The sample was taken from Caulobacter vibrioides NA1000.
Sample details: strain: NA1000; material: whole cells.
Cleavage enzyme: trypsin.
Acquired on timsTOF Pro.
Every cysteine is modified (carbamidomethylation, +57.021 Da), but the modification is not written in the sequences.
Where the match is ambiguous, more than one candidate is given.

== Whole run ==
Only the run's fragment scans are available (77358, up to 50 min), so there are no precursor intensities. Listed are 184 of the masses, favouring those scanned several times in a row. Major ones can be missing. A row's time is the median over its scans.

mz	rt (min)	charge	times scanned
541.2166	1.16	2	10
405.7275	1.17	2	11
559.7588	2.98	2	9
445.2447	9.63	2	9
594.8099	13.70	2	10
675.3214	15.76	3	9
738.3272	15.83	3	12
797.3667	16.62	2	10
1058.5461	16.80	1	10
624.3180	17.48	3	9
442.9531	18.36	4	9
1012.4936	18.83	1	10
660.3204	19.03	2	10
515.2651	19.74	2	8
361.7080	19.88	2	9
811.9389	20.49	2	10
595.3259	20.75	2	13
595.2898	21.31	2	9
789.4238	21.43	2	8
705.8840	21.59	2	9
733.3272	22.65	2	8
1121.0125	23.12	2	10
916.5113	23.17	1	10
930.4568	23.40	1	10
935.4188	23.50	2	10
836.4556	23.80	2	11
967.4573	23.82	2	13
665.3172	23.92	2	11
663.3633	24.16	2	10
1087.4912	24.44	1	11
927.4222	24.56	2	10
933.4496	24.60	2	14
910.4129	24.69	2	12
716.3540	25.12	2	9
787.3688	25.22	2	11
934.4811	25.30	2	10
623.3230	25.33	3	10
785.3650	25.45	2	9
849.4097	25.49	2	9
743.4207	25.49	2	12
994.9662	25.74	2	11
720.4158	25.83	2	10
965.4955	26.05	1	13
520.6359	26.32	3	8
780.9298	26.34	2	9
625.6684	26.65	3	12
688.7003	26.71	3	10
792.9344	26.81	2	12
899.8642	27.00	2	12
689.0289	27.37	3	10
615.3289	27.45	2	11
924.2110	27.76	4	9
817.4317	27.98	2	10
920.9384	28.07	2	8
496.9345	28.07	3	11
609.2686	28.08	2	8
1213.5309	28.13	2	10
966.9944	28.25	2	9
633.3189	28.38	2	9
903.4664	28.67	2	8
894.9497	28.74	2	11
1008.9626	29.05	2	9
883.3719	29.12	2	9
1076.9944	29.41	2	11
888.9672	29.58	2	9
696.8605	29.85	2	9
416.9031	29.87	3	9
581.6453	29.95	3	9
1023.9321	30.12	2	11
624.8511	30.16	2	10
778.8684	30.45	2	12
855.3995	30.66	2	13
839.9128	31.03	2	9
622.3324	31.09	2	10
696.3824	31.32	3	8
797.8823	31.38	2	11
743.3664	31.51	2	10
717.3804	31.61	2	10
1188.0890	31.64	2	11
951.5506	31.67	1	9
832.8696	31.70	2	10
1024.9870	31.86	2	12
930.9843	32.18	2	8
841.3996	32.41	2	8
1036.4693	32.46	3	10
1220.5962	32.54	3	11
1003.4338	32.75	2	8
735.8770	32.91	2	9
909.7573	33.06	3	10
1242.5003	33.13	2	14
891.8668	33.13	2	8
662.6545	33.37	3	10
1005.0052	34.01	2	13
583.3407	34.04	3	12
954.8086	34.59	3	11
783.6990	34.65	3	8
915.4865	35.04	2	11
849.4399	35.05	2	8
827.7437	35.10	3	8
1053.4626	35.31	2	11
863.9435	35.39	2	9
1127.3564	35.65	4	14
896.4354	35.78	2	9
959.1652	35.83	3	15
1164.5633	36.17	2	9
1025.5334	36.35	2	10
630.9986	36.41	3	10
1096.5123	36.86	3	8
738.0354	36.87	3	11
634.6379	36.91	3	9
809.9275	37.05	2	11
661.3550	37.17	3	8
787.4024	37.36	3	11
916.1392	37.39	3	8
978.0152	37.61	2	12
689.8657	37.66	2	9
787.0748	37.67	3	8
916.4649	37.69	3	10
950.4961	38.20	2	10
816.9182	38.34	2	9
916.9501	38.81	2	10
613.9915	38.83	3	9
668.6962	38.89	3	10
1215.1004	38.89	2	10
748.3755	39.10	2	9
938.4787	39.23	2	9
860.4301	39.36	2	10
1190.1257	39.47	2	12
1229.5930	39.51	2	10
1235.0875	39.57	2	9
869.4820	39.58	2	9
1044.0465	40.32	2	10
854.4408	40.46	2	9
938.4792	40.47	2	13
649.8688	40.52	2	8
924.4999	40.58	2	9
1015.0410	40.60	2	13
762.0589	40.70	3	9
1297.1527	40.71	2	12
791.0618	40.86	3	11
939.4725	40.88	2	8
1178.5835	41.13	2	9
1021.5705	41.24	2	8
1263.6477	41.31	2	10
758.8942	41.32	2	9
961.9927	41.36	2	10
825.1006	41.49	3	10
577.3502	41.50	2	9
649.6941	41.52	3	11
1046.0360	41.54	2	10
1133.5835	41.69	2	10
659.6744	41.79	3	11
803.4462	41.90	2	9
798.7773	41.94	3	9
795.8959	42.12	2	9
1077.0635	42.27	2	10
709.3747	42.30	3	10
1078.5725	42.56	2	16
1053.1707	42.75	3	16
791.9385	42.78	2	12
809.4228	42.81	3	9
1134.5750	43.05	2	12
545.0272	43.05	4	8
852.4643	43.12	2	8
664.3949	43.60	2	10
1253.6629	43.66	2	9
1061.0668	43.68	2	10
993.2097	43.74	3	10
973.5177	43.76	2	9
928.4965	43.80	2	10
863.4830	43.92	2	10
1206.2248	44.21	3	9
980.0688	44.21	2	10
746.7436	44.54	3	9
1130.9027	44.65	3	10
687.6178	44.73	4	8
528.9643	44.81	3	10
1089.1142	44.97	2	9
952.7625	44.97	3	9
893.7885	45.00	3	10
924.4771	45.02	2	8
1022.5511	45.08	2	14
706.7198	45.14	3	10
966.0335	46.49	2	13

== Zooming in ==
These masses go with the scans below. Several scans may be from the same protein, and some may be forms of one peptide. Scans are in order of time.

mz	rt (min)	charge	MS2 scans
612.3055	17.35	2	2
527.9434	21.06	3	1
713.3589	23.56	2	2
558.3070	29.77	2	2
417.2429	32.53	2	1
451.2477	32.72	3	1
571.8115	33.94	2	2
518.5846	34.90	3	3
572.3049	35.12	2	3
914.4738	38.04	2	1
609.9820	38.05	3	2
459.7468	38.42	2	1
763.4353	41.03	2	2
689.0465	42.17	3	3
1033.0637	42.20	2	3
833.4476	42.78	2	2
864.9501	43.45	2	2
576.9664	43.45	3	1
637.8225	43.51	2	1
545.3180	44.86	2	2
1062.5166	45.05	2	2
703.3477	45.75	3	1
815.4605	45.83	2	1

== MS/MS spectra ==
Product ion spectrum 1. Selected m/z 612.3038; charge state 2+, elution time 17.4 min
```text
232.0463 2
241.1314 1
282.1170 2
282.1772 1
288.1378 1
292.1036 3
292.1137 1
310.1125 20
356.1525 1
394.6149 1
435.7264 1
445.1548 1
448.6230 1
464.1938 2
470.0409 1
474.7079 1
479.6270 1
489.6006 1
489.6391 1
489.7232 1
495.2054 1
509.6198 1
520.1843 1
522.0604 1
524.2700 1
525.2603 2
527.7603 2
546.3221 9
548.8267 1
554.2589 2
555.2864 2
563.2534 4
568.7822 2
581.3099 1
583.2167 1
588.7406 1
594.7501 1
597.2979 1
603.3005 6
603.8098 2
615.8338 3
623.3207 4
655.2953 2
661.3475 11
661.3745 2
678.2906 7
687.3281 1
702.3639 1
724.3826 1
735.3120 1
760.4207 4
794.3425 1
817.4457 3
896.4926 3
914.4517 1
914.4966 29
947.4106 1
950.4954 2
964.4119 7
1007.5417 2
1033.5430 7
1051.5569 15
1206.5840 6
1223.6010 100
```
Interpretation: DGHPGVN[Deamidated]GQTLK [99%]
From: Phosphoenolpyruvate carboxylase (ppc, Q9A871)
Assigned peaks: 282.1170 is a3 | 292.1036 is b3-H2O | 310.1125 is b3 | 464.1938 is b5 | 546.3221 is y5 | 554.2589 is internal PGVN[Deamidated]GQ | 563.2534 is b6 | 603.3005 is precursor-H2O++ | 661.3475 is y6 | 678.2906 is b7 | 735.3120 is b8 | 760.4207 is y7 | 817.4457 is y8 | 896.4926 is y9-H2O | 914.4966 is y9 | 964.4119 is b10 | 1033.5430 is y10-H2O | 1051.5569 is y10 | 1223.6010 is precursor

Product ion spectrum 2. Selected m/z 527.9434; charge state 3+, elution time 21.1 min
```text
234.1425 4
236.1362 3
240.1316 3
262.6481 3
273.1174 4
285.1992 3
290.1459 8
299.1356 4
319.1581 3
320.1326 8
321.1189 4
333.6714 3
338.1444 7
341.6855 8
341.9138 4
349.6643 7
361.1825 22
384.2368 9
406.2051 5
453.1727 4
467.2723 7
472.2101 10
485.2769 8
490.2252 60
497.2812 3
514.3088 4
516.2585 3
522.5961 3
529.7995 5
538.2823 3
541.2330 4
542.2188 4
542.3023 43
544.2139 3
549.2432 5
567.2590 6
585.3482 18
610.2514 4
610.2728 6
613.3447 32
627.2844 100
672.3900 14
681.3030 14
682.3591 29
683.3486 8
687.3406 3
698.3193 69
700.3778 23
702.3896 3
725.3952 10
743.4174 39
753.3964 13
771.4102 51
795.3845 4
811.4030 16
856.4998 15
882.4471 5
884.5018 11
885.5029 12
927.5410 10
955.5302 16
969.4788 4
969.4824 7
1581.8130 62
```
Interpretation: RGVATGASALAHEADR [99%]
From: Phosphoenolpyruvate carboxylase (ppc, Q9A871)
Assigned peaks: 234.1425 is b5-H2O++ | 262.6481 is b6-H2O++ | 273.1174 is y2-NH3 | 285.1992 is a3 | 290.1459 is y2 | 320.1326 is internal AHE-H2O | 338.1444 is internal AHE | 341.6855 is b8-H2O++ | 349.6643 is y6++ | 361.1825 is y3 | 384.2368 is b4 | 406.2051 is y7++ | 453.1727 is internal HEAD | 467.2723 is b5-H2O | 472.2101 is y4-H2O | 485.2769 is b5 | 490.2252 is y4 | 514.3088 is a6 | 538.2823 is b12-NH3++ | 542.3023 is b6 | 585.3482 is a7 | 610.2514 is y5-NH3 | 613.3447 is b7 | 627.2844 is y5 | 681.3030 is y6-NH3 | 682.3591 is b8-H2O | 683.3486 is b8-NH3 | 698.3193 is y6 | 700.3778 is b8 | 743.4174 is a9 | 753.3964 is b9-H2O | 771.4102 is b9 | 811.4030 is y7 | 856.4998 is a10 | 882.4471 is y8 | 884.5018 is b10 | 927.5410 is a11 | 955.5302 is b11 | 969.4788 is y9 | 1581.8130 is precursor

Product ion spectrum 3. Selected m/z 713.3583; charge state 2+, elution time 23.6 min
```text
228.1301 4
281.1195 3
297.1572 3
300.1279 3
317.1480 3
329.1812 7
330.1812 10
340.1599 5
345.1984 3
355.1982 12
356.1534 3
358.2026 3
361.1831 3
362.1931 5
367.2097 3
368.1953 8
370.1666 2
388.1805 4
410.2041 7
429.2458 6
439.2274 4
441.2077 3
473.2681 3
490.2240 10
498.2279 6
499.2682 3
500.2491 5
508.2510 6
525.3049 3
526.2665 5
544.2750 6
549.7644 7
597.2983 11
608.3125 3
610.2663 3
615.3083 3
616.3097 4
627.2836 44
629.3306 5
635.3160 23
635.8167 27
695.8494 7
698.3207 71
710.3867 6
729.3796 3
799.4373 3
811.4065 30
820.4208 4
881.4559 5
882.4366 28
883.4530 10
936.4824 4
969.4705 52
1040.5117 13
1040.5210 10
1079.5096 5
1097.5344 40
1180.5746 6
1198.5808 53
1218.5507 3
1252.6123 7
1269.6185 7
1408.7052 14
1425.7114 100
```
Relative to scan 2, this peptide measures about 156.11 Da lighter. Recurring here: scan 2's y3, y4, y5, y6, y7, y8 and y9. Moved by the same mass: that scan's b8 to 544.2750 (b7 here), b9 to 615.3083 (b8 here), b11 to 799.4373 (b10 here).
Interpretation: GVATGASALAHEADR [99%]
From: Phosphoenolpyruvate carboxylase (ppc, Q9A871)
Assigned peaks: 317.1480 is internal TGAS | 329.1812 is b4 | 361.1831 is y3 | 368.1953 is b5-H2O | 439.2274 is b6-H2O | 490.2240 is y4 | 526.2665 is b7-H2O | 544.2750 is b7 | 597.2983 is b8-H2O | 615.3083 is b8 | 627.2836 is y5 | 635.3160 is y13++ | 635.8167 is y13++ isotope | 698.3207 is y6 | 710.3867 is b9-H2O | 799.4373 is b10 | 811.4065 is y7 | 882.4366 is y8 | 936.4824 is b11 | 969.4705 is y9 | 1040.5117 is y10 | 1079.5096 is y11-H2O | 1097.5344 is y11 | 1180.5746 is y12-H2O | 1198.5808 is y12 | 1269.6185 is y13 | 1425.7114 is precursor

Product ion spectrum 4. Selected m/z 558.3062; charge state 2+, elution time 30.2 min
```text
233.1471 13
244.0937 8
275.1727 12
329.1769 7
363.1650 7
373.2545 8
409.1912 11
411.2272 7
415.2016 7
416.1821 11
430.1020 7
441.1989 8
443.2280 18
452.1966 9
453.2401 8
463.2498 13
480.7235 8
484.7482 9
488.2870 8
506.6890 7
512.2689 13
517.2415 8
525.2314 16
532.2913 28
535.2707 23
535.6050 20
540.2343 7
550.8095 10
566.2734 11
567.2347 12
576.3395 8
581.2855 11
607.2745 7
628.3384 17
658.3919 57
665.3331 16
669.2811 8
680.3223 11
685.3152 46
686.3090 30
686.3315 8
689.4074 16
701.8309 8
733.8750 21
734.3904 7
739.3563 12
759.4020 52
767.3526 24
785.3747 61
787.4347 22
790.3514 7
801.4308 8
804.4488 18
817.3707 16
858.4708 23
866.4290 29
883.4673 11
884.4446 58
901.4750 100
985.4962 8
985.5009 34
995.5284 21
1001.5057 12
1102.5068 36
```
Interpretation: TINEVADVVR [99%]
From: histidine kinase (CCNA_00665, A0A0H3C5B0)
Assigned peaks: 329.1769 is b3 | 373.2545 is y3 | 441.1989 is b4-NH3 | 488.2870 is y4 | 628.3384 is b6 | 658.3919 is y6 | 787.4347 is y7 | 883.4673 is y8-H2O | 884.4446 is y8-NH3 | 901.4750 is y8
Another precursor seems to contribute: AHDGWLHVDAVQAAGK/3 at m/z 558.95, with 275.1727 is y3 | 567.2347 is b5 | 680.3223 is b6 | 759.4020 is y8 | 858.4708 is y9 | 995.5284 is y10 | 1102.5068 is b10

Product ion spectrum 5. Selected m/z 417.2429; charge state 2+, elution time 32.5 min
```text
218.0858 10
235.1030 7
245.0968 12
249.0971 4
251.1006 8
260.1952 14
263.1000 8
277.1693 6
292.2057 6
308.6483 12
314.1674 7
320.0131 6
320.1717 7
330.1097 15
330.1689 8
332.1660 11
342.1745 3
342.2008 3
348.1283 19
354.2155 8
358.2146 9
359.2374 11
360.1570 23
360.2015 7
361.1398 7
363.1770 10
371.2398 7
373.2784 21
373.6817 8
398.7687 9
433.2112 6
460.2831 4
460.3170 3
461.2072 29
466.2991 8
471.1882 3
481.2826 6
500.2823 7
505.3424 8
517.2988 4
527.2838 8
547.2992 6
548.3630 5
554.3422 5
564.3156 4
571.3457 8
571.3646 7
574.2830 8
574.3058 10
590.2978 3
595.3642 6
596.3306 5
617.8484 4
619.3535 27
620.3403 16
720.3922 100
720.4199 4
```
Interpretation: ITDMLLK [50%]
From: Surface protein (CCNA_00134, A0A0H3C2U8), if the peptide is right
Assigned peaks: 260.1952 is y2 | 330.1689 is b3 | 358.2146 is internal MLL | 360.1570 is internal DML | 373.2784 is y3 | 433.2112 is a4 | 461.2072 is b4 | 574.2830 is b5 | 619.3535 is y5 | 720.3922 is y6

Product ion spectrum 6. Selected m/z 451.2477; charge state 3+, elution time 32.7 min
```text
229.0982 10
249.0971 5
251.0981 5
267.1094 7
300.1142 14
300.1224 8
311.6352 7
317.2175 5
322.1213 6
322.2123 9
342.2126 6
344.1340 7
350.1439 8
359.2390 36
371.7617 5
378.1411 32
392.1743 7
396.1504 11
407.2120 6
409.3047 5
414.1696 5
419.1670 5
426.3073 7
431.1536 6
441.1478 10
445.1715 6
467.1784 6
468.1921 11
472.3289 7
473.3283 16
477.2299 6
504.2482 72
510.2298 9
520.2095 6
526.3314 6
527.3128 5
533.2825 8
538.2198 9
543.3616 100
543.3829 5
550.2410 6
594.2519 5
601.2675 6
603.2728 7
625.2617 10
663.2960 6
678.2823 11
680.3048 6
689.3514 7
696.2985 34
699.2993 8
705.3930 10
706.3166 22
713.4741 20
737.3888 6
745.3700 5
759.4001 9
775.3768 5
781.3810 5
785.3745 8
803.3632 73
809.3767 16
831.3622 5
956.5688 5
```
Interpretation: EHEAATGLALAIR [99%]
From: Phosphoenolpyruvate carboxylase (ppc, Q9A871)
Assigned peaks: 249.0971 is b2-H2O | 267.1094 is b2 | 342.2126 is y3-NH3 | 359.2390 is y3 | 378.1411 is b3-H2O | 396.1504 is b3 | 472.3289 is y4 | 510.2298 is a5 | 520.2095 is b5-H2O | 526.3314 is y5-NH3 | 538.2198 is b5 | 543.3616 is y5 | 678.2823 is b7-H2O | 696.2985 is b7 | 713.4741 is y7 | 781.3810 is a8 | 809.3767 is b8

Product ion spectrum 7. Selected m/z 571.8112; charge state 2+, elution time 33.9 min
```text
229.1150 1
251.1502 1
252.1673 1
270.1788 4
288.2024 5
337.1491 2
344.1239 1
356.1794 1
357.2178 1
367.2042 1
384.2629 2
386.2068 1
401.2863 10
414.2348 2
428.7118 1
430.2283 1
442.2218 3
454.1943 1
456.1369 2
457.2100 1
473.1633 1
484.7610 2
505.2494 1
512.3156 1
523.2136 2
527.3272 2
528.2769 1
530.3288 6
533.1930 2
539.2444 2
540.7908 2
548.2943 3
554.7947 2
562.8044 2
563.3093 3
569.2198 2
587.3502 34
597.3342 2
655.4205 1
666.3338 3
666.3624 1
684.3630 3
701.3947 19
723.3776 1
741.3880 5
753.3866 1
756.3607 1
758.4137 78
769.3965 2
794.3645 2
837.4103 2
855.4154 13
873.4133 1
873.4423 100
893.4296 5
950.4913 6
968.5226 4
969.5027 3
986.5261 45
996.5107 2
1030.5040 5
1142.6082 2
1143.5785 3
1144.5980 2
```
Interpretation: GVLDGNGELIR [99%]
From: Acetylglutamate kinase (argB, B8GYF5)
Assigned peaks: 252.1673 is b3-H2O | 270.1788 is b3 | 288.2024 is y2 | 384.2629 is y3-NH3 | 401.2863 is y3 | 428.7118 is y8-NH3++ | 484.7610 is y9-H2O++ | 512.3156 is y4-H2O | 530.3288 is y4 | 539.2444 is b6-NH3 | 562.8044 is precursor-H2O++ | 563.3093 is precursor-H2O++ isotope | 587.3502 is y5 | 684.3630 is y6-NH3 | 701.3947 is y6 | 741.3880 is y7-NH3 | 758.4137 is y7 | 837.4103 is b9-H2O | 855.4154 is b9 | 873.4423 is y8 | 950.4913 is b10-H2O | 969.5027 is y9-NH3 | 986.5261 is y9 | 1142.6082 is precursor

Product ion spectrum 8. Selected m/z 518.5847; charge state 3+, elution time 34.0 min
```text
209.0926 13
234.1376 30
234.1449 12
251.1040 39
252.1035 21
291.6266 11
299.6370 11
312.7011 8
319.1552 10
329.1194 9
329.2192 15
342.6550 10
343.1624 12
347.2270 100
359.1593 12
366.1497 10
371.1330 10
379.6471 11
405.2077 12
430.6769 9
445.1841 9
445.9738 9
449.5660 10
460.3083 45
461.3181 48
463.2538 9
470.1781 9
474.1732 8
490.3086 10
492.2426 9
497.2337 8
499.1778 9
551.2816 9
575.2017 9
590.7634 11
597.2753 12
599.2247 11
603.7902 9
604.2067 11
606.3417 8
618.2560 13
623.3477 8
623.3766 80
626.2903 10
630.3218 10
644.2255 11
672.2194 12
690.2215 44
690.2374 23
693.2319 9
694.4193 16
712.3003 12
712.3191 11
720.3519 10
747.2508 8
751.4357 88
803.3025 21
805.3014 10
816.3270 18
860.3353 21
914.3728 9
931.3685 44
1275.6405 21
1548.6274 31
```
Interpretation: DYGHGCLGAYIISK [99%]
From: Phosphoenolpyruvate carboxylase (ppc, Q9A871)
Assigned peaks: 234.1449 is y2 | 251.1040 is a2 | 329.2192 is y3-H2O | 347.2270 is y3 | 430.6769 is b8++ | 460.3083 is y4 | 606.3417 is y5-NH3 | 623.3766 is y5 | 672.2194 is b6-H2O | 690.2374 is b6 | 694.4193 is y6 | 751.4357 is y7 | 803.3025 is b7 | 860.3353 is b8 | 931.3685 is b9 | 1275.6405 is y12

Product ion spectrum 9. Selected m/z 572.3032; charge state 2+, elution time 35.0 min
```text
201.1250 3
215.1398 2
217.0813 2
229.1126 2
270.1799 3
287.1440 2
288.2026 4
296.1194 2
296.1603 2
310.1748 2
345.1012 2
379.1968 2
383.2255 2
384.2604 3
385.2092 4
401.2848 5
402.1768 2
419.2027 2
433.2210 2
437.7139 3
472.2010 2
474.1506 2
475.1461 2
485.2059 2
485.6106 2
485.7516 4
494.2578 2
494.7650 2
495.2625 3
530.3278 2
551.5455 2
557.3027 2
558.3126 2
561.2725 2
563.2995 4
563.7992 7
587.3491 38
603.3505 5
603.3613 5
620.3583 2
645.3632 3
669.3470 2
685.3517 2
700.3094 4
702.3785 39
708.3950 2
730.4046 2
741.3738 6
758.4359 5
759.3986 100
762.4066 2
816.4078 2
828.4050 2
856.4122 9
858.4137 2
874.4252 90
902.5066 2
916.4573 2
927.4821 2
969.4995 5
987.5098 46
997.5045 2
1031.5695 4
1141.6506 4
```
Compared with scan 7, the neutral mass is about 0.98 Da heavier. Shared peaks include scan 7's b3, y2, y3, y4 and y5. Moved by the same mass: that scan's b9 to 856.4122, y6 to 702.3785, y7 to 759.3986, y8 to 874.4252, y9 to 987.5098.
Interpretation: GVLDGN[Deamidated]GELIR [99%]
From: Acetylglutamate kinase (argB, B8GYF5)
Assigned peaks: 270.1799 is b3 | 288.2026 is y2 | 345.1012 is internal DGN[Deamidated]G | 384.2604 is y3-NH3 | 385.2092 is b4 | 401.2848 is y3 | 437.7139 is y8++ | 485.7516 is y9-NH3++ | 494.2578 is y9++ | 530.3278 is y4 | 563.2995 is precursor-H2O++ | 587.3491 is y5 | 685.3517 is y6-NH3 | 702.3785 is y6 | 759.3986 is y7 | 828.4050 is a9 | 856.4122 is b9 | 874.4252 is y8 | 969.4995 is b10 | 987.5098 is y9

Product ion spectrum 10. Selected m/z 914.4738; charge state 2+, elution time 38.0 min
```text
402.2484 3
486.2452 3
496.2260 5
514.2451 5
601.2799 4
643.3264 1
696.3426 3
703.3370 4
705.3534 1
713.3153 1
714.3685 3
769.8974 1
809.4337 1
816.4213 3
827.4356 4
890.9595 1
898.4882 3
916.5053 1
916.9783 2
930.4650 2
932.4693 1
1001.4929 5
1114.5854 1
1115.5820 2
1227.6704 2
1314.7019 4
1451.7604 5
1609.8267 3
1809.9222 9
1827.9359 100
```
Interpretation: AFASHSLLANIGEDVAGR [99%]
From: Phosphoenolpyruvate carboxylase (ppc, Q9A871)
Assigned peaks: 402.2484 is y4 | 486.2452 is a5 | 496.2260 is b5-H2O | 514.2451 is b5 | 601.2799 is b6 | 696.3426 is b7-H2O | 703.3370 is y7 | 714.3685 is b7 | 769.8974 is y15++ | 809.4337 is b8-H2O | 816.4213 is y8 | 827.4356 is b8 | 898.4882 is b9 | 930.4650 is y9 | 1001.4929 is y10 | 1114.5854 is y11 | 1227.6704 is y12 | 1314.7019 is y13 | 1451.7604 is y14 | 1609.8267 is y16 | 1827.9359 is precursor

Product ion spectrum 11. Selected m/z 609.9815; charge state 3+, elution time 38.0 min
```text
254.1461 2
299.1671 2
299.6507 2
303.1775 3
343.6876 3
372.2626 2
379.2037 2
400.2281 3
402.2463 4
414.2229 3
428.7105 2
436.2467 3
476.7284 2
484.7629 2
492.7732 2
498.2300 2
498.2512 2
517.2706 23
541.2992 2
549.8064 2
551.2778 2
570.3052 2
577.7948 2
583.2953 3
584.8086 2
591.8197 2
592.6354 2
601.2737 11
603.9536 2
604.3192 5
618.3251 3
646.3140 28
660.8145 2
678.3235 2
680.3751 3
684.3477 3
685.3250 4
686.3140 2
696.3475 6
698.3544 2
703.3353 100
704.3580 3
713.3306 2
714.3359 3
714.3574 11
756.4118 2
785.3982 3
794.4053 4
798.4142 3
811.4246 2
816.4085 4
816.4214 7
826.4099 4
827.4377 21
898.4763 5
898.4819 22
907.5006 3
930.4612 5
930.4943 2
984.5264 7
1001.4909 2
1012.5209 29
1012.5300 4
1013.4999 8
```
Same neutral mass as scan 10, at another charge and at about the same time. The peaks in common include scan 10's b7, b8, b9, y4, y7, y8, y9 and y10.
Interpretation: AFASHSLLANIGEDVAGR [99%]
From: Phosphoenolpyruvate carboxylase (ppc, Q9A871)
Assigned peaks: 303.1775 is y3 | 402.2463 is y4 | 414.2229 is b8++ | 498.2512 is b10-NH3++ | 517.2706 is y5 | 583.2953 is b12-NH3++ | 591.8197 is b12++ | 601.2737 is b6 | 646.3140 is y6 | 685.3250 is y7-H2O | 686.3140 is y7-NH3 | 696.3475 is b7-H2O | 703.3353 is y7 | 714.3574 is b7 | 798.4142 is y8-H2O | 816.4214 is y8 | 827.4377 is b8 | 898.4763 is b9 | 930.4612 is y9 | 984.5264 is a10 | 1001.4909 is y10 | 1012.5209 is b10

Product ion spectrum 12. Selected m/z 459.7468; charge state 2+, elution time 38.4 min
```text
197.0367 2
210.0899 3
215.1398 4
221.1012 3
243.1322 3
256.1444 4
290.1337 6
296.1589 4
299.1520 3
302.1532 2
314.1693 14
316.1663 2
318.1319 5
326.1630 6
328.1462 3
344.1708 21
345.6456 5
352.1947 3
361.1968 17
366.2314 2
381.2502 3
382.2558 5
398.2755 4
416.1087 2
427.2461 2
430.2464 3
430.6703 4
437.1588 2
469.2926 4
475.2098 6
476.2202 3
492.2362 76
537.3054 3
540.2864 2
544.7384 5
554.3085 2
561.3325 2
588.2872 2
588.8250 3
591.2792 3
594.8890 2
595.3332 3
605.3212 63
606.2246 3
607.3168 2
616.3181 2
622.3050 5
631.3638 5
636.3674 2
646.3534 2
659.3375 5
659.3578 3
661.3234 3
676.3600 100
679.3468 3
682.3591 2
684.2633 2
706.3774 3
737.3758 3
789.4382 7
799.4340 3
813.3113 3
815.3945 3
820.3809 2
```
Interpretation: EIALMWR [99%]
From: Phosphoenolpyruvate carboxylase (ppc, Q9A871)
Assigned peaks: 215.1398 is a2 | 243.1322 is b2 | 296.1589 is b3-H2O | 314.1693 is b3 | 316.1663 is internal ALM | 344.1708 is y2-NH3 | 361.1968 is y2 | 475.2098 is y3-NH3 | 492.2362 is y3 | 540.2864 is b5-H2O | 588.2872 is y4-NH3 | 605.3212 is y4 | 659.3375 is y5-NH3 | 676.3600 is y5 | 789.4382 is y6

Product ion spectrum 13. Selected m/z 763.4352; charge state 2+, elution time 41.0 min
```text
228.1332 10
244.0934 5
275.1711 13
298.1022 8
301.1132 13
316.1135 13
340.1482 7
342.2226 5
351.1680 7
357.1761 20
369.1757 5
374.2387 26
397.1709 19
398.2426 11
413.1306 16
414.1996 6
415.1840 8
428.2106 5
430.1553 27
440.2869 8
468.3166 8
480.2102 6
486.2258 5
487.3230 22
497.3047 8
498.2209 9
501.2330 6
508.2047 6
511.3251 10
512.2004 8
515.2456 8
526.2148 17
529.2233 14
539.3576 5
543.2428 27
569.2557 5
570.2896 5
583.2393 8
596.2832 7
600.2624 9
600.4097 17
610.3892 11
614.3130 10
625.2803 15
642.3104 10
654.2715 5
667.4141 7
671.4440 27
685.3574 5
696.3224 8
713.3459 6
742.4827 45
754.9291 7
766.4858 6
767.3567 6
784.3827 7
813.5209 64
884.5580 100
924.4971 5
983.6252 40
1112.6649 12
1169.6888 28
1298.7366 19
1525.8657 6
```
Interpretation: INEGEVAAAALLVGAK [98%]
From: Surface protein (CCNA_00134, A0A0H3C2U8)
Assigned peaks: 228.1332 is b2 | 244.0934 is internal NE | 275.1711 is y3 | 298.1022 is internal EGE-H2O | 301.1132 is internal NEG | 316.1135 is internal EGE | 340.1482 is b3-NH3 | 357.1761 is b3 | 374.2387 is y4 | 397.1709 is b4-NH3 | 414.1996 is b4 | 415.1840 is internal EGEV | 430.1553 is internal NEGE | 487.3230 is y5 | 515.2456 is a5 | 526.2148 is b5-NH3 | 543.2428 is b5 | 600.4097 is y6 | 614.3130 is a6 | 625.2803 is b6-NH3 | 642.3104 is b6 | 671.4440 is y7 | 696.3224 is b7-NH3 | 713.3459 is b7 | 742.4827 is y8 | 754.9291 is precursor-NH3++ | 767.3567 is b8-NH3 | 784.3827 is b8 | 813.5209 is y9 | 884.5580 is y10 | 983.6252 is y11 | 1112.6649 is y12 | 1169.6888 is y13 | 1298.7366 is y14 | 1525.8657 is precursor

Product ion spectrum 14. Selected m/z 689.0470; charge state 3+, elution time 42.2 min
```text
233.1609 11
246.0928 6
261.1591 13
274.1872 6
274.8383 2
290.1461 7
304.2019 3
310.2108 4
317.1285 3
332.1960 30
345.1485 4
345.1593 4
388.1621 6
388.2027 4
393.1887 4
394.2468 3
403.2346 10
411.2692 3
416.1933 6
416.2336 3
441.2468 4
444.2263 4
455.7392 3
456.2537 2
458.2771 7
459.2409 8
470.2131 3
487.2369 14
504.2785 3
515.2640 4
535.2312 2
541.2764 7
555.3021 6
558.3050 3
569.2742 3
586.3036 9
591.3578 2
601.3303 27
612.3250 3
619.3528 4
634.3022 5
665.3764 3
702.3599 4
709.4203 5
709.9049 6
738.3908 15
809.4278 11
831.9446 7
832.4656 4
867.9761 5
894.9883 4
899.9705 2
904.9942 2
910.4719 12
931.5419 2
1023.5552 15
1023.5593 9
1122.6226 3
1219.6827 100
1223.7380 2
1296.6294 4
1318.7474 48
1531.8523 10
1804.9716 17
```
Interpretation: IFAAMNVVPVLTAHPTEVR [99%]
From: Phosphoenolpyruvate carboxylase (ppc, Q9A871)
Assigned peaks: 233.1609 is a2 | 246.0928 is internal MN | 261.1591 is b2 | 274.1872 is y2 | 304.2019 is a3 | 310.2108 is internal PVL | 317.1285 is internal AMN | 332.1960 is b3 | 345.1593 is internal MNV | 388.1621 is internal AAMN | 403.2346 is b4 | 416.1933 is internal AMNV | 444.2263 is internal MNVV | 455.7392 is y8++ | 504.2785 is y4 | 601.3303 is y5 | 619.3528 is internal PVLTAH | 709.4203 is y13++ | 738.3908 is y6 | 809.4278 is y7 | 831.9446 is b16++ | 910.4719 is y8 | 1023.5593 is y9 | 1122.6226 is y10 | 1219.6827 is y11 | 1318.7474 is y12 | 1531.8523 is y14 | 1804.9716 is y17

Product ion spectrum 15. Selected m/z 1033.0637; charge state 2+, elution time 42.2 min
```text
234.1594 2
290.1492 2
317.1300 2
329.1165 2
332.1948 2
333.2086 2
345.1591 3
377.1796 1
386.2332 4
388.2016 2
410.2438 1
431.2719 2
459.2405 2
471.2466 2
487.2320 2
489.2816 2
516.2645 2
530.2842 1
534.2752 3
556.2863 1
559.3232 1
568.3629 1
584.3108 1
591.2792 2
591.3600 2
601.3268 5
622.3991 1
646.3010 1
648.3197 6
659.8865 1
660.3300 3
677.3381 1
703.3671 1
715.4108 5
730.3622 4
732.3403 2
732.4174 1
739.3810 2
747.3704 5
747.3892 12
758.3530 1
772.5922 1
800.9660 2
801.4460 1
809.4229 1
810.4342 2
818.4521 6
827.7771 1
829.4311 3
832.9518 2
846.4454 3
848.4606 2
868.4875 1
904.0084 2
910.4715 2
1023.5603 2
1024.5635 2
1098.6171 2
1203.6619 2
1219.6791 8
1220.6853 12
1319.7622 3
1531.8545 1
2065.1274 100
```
The same neutral mass as scan 14, in a different charge state and at about the same time. Shared peaks include that scan's b3, y5, y7, y8, y9, y11 and y14.
Interpretation: IFAAMNVVPVLTAHPTEVR [99%]
From: Phosphoenolpyruvate carboxylase (ppc, Q9A871)
Assigned peaks: 290.1492 is internal FAA | 317.1300 is internal AMN | 332.1948 is b3 | 345.1591 is internal MNV | 516.2645 is b5-H2O | 534.2752 is b5 | 584.3108 is y5-NH3 | 601.3268 is y5 | 648.3197 is b6 | 659.8865 is y12++ | 730.3622 is b7-NH3 | 747.3892 is b7 | 809.4229 is y7 | 829.4311 is b8-NH3 | 846.4454 is b8 | 910.4715 is y8 | 1023.5603 is y9 | 1024.5635 is precursor-NH3++ | 1219.6791 is y11 | 1220.6853 is y11 isotope | 1531.8545 is y14 | 2065.1274 is precursor

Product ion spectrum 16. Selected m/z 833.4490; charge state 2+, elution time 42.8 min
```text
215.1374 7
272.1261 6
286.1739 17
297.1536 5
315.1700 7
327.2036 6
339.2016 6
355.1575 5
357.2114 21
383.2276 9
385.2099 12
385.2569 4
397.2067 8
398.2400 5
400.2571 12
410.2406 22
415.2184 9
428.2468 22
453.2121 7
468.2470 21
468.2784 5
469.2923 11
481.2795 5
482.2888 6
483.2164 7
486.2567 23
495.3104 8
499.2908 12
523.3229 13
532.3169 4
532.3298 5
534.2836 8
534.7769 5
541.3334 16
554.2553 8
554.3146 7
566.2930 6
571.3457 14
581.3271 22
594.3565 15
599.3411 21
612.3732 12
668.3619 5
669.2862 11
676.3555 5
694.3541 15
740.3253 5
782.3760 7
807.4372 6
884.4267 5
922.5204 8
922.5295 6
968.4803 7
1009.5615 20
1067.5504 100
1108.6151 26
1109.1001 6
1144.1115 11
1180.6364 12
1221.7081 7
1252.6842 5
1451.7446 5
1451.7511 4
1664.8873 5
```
Interpretation: TLAEALPYIQIYDR [99%]
From: Acetylglutamate kinase (argB, B8GYF5)
Assigned peaks: 215.1374 is b2 | 272.1261 is internal AEA | 286.1739 is b3 | 385.2099 is internal LAEA | 397.2067 is b4-H2O | 415.2184 is b4 | 453.2121 is y3 | 468.2470 is b5-H2O | 486.2567 is b5 | 534.2836 is y8++ | 566.2930 is y4 | 571.3457 is a6 | 581.3271 is b6-H2O | 599.3411 is b6 | 694.3541 is y5 | 807.4372 is y6 | 1067.5504 is y8 | 1180.6364 is y9 | 1451.7511 is y12
Another precursor seems to contribute: TIAAAIAPDAQAADLVSPGHVFPLR/3 at m/z 834.45, with 357.2114 is b4 | 385.2569 is y3 | 541.3334 is b6 | 612.3732 is b7 | 922.5295 is y8 | 1009.5615 is y9 | 1221.7081 is y11

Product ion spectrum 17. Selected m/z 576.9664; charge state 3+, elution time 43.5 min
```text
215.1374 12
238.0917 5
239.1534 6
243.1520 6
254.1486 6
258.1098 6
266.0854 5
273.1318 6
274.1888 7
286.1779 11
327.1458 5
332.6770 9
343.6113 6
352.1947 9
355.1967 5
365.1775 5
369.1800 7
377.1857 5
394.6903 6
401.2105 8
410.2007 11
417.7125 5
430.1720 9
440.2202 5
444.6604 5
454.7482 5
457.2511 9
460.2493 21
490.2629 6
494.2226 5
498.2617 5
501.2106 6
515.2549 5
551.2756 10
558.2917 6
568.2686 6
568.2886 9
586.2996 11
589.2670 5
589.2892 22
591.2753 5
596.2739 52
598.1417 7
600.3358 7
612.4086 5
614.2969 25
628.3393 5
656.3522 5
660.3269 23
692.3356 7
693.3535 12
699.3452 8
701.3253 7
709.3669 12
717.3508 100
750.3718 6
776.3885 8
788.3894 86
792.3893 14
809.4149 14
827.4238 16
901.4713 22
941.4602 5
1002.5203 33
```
Interpretation: EIANWITLAGAEADVR [99%]
From: Acetylglutamate kinase (argB, B8GYF5)
Assigned peaks: 215.1374 is a2 | 258.1098 is internal GAE | 274.1888 is y2 | 286.1779 is a3 | 410.2007 is b4-H2O | 460.2493 is y4 | 586.2996 is a5 | 589.2892 is y5 | 596.2739 is b5-H2O | 614.2969 is b5 | 660.3269 is y6 | 699.3452 is y7-H2O | 709.3669 is b6-H2O | 717.3508 is y7 | 788.3894 is y8 | 901.4713 is y9 | 1002.5203 is y10

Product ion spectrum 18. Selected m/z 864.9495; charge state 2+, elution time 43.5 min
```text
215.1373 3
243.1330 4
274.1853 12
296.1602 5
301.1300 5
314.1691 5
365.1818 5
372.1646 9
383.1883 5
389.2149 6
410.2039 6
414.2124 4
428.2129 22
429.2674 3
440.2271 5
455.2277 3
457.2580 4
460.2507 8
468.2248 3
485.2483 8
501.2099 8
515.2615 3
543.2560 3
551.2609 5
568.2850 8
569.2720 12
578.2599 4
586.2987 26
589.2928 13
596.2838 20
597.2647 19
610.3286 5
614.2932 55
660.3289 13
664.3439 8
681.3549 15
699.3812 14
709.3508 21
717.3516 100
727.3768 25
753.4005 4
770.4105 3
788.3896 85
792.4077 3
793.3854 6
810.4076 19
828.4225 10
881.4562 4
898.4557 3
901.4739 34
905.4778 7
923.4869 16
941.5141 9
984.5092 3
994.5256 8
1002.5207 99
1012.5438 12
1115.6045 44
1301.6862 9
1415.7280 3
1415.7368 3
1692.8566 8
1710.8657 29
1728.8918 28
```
The same neutral mass as scan 17, at another charge and at about the same time. The peaks in common include that scan's y2, y4, y5, y6, y7, y8, y9 and y10.
Interpretation: EIANWITLAGAEADVR [99%]
From: Acetylglutamate kinase (argB, B8GYF5)
Assigned peaks: 215.1373 is a2 | 243.1330 is b2 | 274.1853 is y2 | 296.1602 is b3-H2O | 301.1300 is internal NW | 314.1691 is b3 | 372.1646 is internal ANW | 389.2149 is y3 | 410.2039 is b4-H2O | 414.2124 is internal NWI | 428.2129 is b4 | 460.2507 is y4 | 485.2483 is internal IANW | 515.2615 is internal NWIT | 586.2987 is a5 | 589.2928 is y5 | 596.2838 is b5-H2O | 597.2647 is b5-NH3 | 614.2932 is b5 | 660.3289 is y6 | 699.3812 is a6 | 717.3516 is y7 | 727.3768 is b6 | 788.3896 is y8 | 810.4076 is b7-H2O | 828.4225 is b7 | 901.4739 is y9 | 941.5141 is b8 | 984.5092 is y10-H2O | 994.5256 is b9-H2O | 1002.5207 is y10 | 1012.5438 is b9 | 1115.6045 is y11 | 1301.6862 is y12 | 1415.7280 is y13 | 1728.8918 is precursor

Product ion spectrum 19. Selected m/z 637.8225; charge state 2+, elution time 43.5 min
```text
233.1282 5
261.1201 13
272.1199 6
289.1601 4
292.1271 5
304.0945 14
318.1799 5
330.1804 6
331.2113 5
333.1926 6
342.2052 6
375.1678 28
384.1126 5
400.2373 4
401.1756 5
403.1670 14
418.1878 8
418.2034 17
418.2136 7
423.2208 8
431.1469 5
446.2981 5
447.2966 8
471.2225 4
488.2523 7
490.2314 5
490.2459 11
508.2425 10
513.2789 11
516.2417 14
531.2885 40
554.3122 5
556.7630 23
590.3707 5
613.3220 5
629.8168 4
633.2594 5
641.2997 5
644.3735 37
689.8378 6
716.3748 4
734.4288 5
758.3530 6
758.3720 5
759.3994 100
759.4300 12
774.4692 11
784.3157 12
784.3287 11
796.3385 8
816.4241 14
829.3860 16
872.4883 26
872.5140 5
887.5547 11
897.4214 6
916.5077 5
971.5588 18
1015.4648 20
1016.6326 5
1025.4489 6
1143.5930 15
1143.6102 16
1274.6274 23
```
Interpretation: MGDVLDLLENR [99%]
From: Spore coat polysaccharide biosynthesis protein spsF (CCNA_03690, A0A0H3CCV2)
Assigned peaks: 289.1601 is y2 | 304.0945 is b3 | 342.2052 is internal LDL | 375.1678 is a4 | 401.1756 is y3-NH3 | 403.1670 is b4 | 418.2034 is y3 | 488.2523 is a5 | 513.2789 is y4-H2O | 516.2417 is b5 | 531.2885 is y4 | 644.3735 is y5 | 759.3994 is y6 | 872.4883 is y7 | 971.5588 is y8 | 1143.5930 is y10
Another precursor seems to contribute: AHFDPSEIQLSQLLSVK/3 at m/z 638.01, with 446.2981 is y4 | 774.4692 is y7 | 784.3287 is b7 | 887.5547 is y8

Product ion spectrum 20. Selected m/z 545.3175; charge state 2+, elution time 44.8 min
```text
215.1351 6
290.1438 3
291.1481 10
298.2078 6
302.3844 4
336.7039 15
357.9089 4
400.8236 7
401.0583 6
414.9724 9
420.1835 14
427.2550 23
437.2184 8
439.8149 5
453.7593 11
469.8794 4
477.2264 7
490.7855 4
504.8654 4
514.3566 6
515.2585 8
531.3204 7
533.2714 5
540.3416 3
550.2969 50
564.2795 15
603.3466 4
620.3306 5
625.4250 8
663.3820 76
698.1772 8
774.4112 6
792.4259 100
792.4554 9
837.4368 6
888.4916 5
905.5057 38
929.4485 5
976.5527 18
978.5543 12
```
Interpretation: LALELIFDR [99%]
From: Phosphoenolpyruvate carboxylase (ppc, Q9A871)
Assigned peaks: 290.1438 is y2 | 298.2078 is b3 | 420.1835 is y3-NH3 | 427.2550 is b4 | 437.2184 is y3 | 533.2714 is y4-NH3 | 540.3416 is b5 | 550.2969 is y4 | 663.3820 is y5 | 774.4112 is y6-H2O | 792.4259 is y6 | 888.4916 is y7-NH3 | 905.5057 is y7 | 976.5527 is y8

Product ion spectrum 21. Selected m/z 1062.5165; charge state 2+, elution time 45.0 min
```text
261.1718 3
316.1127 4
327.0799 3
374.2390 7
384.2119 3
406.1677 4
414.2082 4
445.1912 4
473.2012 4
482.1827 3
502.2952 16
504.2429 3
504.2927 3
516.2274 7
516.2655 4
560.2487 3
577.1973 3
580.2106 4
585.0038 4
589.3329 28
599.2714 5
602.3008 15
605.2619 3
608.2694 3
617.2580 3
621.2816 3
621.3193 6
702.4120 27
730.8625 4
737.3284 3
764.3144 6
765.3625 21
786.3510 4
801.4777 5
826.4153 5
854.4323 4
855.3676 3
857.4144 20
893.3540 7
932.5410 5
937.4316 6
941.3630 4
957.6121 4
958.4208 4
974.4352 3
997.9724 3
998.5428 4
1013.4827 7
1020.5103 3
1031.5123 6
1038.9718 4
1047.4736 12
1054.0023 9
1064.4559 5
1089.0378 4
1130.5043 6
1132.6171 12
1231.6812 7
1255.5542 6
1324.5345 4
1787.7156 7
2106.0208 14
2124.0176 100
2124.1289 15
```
Interpretation: VTDEATM[Oxidation]EVAEMVLSGAINK [99%]
From: Acetylglutamate kinase (argB, B8GYF5)
Assigned peaks: 316.1127 is internal DEA | 374.2390 is y3 | 445.1912 is b4 | 502.2952 is y5 | 516.2274 is b5 | 589.3329 is y6 | 599.2714 is b6-H2O | 702.4120 is y7 | 764.3144 is b7 | 801.4777 is y8 | 893.3540 is b8 | 932.5410 is y9 | 1054.0023 is precursor-NH3++ | 1132.6171 is y11 | 1231.6812 is y12 | 2124.0176 is precursor

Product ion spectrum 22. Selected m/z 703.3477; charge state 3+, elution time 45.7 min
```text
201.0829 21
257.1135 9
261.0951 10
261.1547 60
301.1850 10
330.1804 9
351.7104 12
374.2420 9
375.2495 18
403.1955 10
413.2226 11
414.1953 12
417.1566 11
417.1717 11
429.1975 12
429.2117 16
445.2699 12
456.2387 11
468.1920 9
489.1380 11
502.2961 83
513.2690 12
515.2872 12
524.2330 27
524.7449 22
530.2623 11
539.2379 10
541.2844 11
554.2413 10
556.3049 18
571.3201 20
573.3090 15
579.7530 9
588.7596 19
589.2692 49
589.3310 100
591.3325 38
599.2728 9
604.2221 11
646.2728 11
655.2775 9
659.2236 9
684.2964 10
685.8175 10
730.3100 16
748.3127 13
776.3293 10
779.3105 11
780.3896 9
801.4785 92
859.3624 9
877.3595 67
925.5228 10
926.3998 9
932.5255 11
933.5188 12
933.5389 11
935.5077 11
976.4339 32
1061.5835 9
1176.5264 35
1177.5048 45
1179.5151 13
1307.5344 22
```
Compared with scan 21, the neutral mass is about 16.00 Da lighter. Shared peaks include scan 21's y3, y5, y6, y8 and y9. Shifted by that mass: scan 21's b7 to 748.3127, b8 to 877.3595.
Interpretation: VTDEATMEVAEMVLSGAINK [99%]
From: Acetylglutamate kinase (argB, B8GYF5)
Assigned peaks: 261.1547 is y2 | 351.7104 is y7++ | 374.2420 is y3 | 429.1975 is internal EVAE | 445.2699 is y4 | 502.2961 is y5 | 571.3201 is y6-H2O | 589.3310 is y6 | 599.2728 is b6-H2O | 730.3100 is b7-H2O | 748.3127 is b7 | 801.4785 is y8 | 859.3624 is b8-H2O | 877.3595 is b8 | 932.5255 is y9 | 976.4339 is b9 | 1061.5835 is y10 | 1176.5264 is b11 | 1307.5344 is b12

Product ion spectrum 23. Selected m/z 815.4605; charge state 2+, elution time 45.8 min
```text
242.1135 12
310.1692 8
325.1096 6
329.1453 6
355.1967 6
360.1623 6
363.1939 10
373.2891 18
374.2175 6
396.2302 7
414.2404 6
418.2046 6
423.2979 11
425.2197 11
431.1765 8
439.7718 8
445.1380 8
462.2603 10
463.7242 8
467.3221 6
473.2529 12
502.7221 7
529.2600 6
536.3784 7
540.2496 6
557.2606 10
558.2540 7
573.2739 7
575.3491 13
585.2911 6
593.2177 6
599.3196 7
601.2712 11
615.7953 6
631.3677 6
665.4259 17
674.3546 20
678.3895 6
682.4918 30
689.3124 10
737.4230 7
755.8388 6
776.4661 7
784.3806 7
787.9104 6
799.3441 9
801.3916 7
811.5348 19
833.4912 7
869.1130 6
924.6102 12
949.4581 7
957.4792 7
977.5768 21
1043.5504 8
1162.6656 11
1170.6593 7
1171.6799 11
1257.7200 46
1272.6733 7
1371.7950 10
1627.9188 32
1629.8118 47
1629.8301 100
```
Interpretation: SATLSDMLEPLVLLK [90%]
From: Phosphoenolpyruvate carboxylase (ppc, Q9A871)
Assigned peaks: 242.1135 is b3-H2O | 355.1967 is b4-H2O | 373.2891 is y3 | 557.2606 is b6-H2O | 682.4918 is y6 | 801.3916 is b8-H2O | 811.5348 is y7 | 924.6102 is y8 | 1257.7200 is y11

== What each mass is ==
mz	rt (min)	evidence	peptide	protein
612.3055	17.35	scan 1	DGHPGVN[Deamidated]GQTLK	ppc
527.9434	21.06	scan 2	RGVATGASALAHEADR	ppc
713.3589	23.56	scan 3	GVATGASALAHEADR	ppc
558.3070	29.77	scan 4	TINEVADVVR	histidine kinase (A0A0H3C5B0)
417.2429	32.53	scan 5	ITDMLLK (only a guess)	Surface protein (A0A0H3C2U8), if the peptide is right
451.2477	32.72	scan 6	EHEAATGLALAIR	ppc
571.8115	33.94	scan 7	GVLDGNGELIR	argB
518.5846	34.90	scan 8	DYGHGCLGAYIISK	ppc
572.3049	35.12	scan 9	GVLDGN[Deamidated]GELIR	argB
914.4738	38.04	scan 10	AFASHSLLANIGEDVAGR	ppc
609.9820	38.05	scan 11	AFASHSLLANIGEDVAGR	ppc
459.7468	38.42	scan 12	EIALMWR	ppc
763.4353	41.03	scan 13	INEGEVAAAALLVGAK	Surface protein (A0A0H3C2U8)
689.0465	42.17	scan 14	IFAAMNVVPVLTAHPTEVR	ppc
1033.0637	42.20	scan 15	IFAAMNVVPVLTAHPTEVR	ppc
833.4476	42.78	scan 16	TLAEALPYIQIYDR	argB
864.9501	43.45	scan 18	EIANWITLAGAEADVR	argB
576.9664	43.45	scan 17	EIANWITLAGAEADVR	argB
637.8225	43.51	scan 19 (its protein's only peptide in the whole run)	MGDVLDLLENR	Spore coat polysaccharide biosynthesis protein spsF (A0A0H3CCV2) (rests on one peptide)
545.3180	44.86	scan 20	LALELIFDR	ppc
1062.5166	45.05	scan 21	VTDEATM[Oxidation]EVAEMVLSGAINK	argB
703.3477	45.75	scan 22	VTDEATMEVAEMVLSGAINK	argB
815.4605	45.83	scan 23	SATLSDMLEPLVLLK	ppc

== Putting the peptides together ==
- Scans 1, 2, 3, 6, 8, 10, 11, 12, 14, 15, 20 and 23: 10 peptides of Phosphoenolpyruvate carboxylase (ppc, Q9A871). These scans cover residues 83-100, 138-156, 193-199, 261-272, 331-339, 486-514, 587-602 and 832-844 of its 909 residues.
- Scans 7, 9, 16, 17, 18, 21 and 22: 4 peptides of Acetylglutamate kinase (argB, B8GYF5). These scans cover residues 15-28, 92-127 and 229-239 of its 304 residues.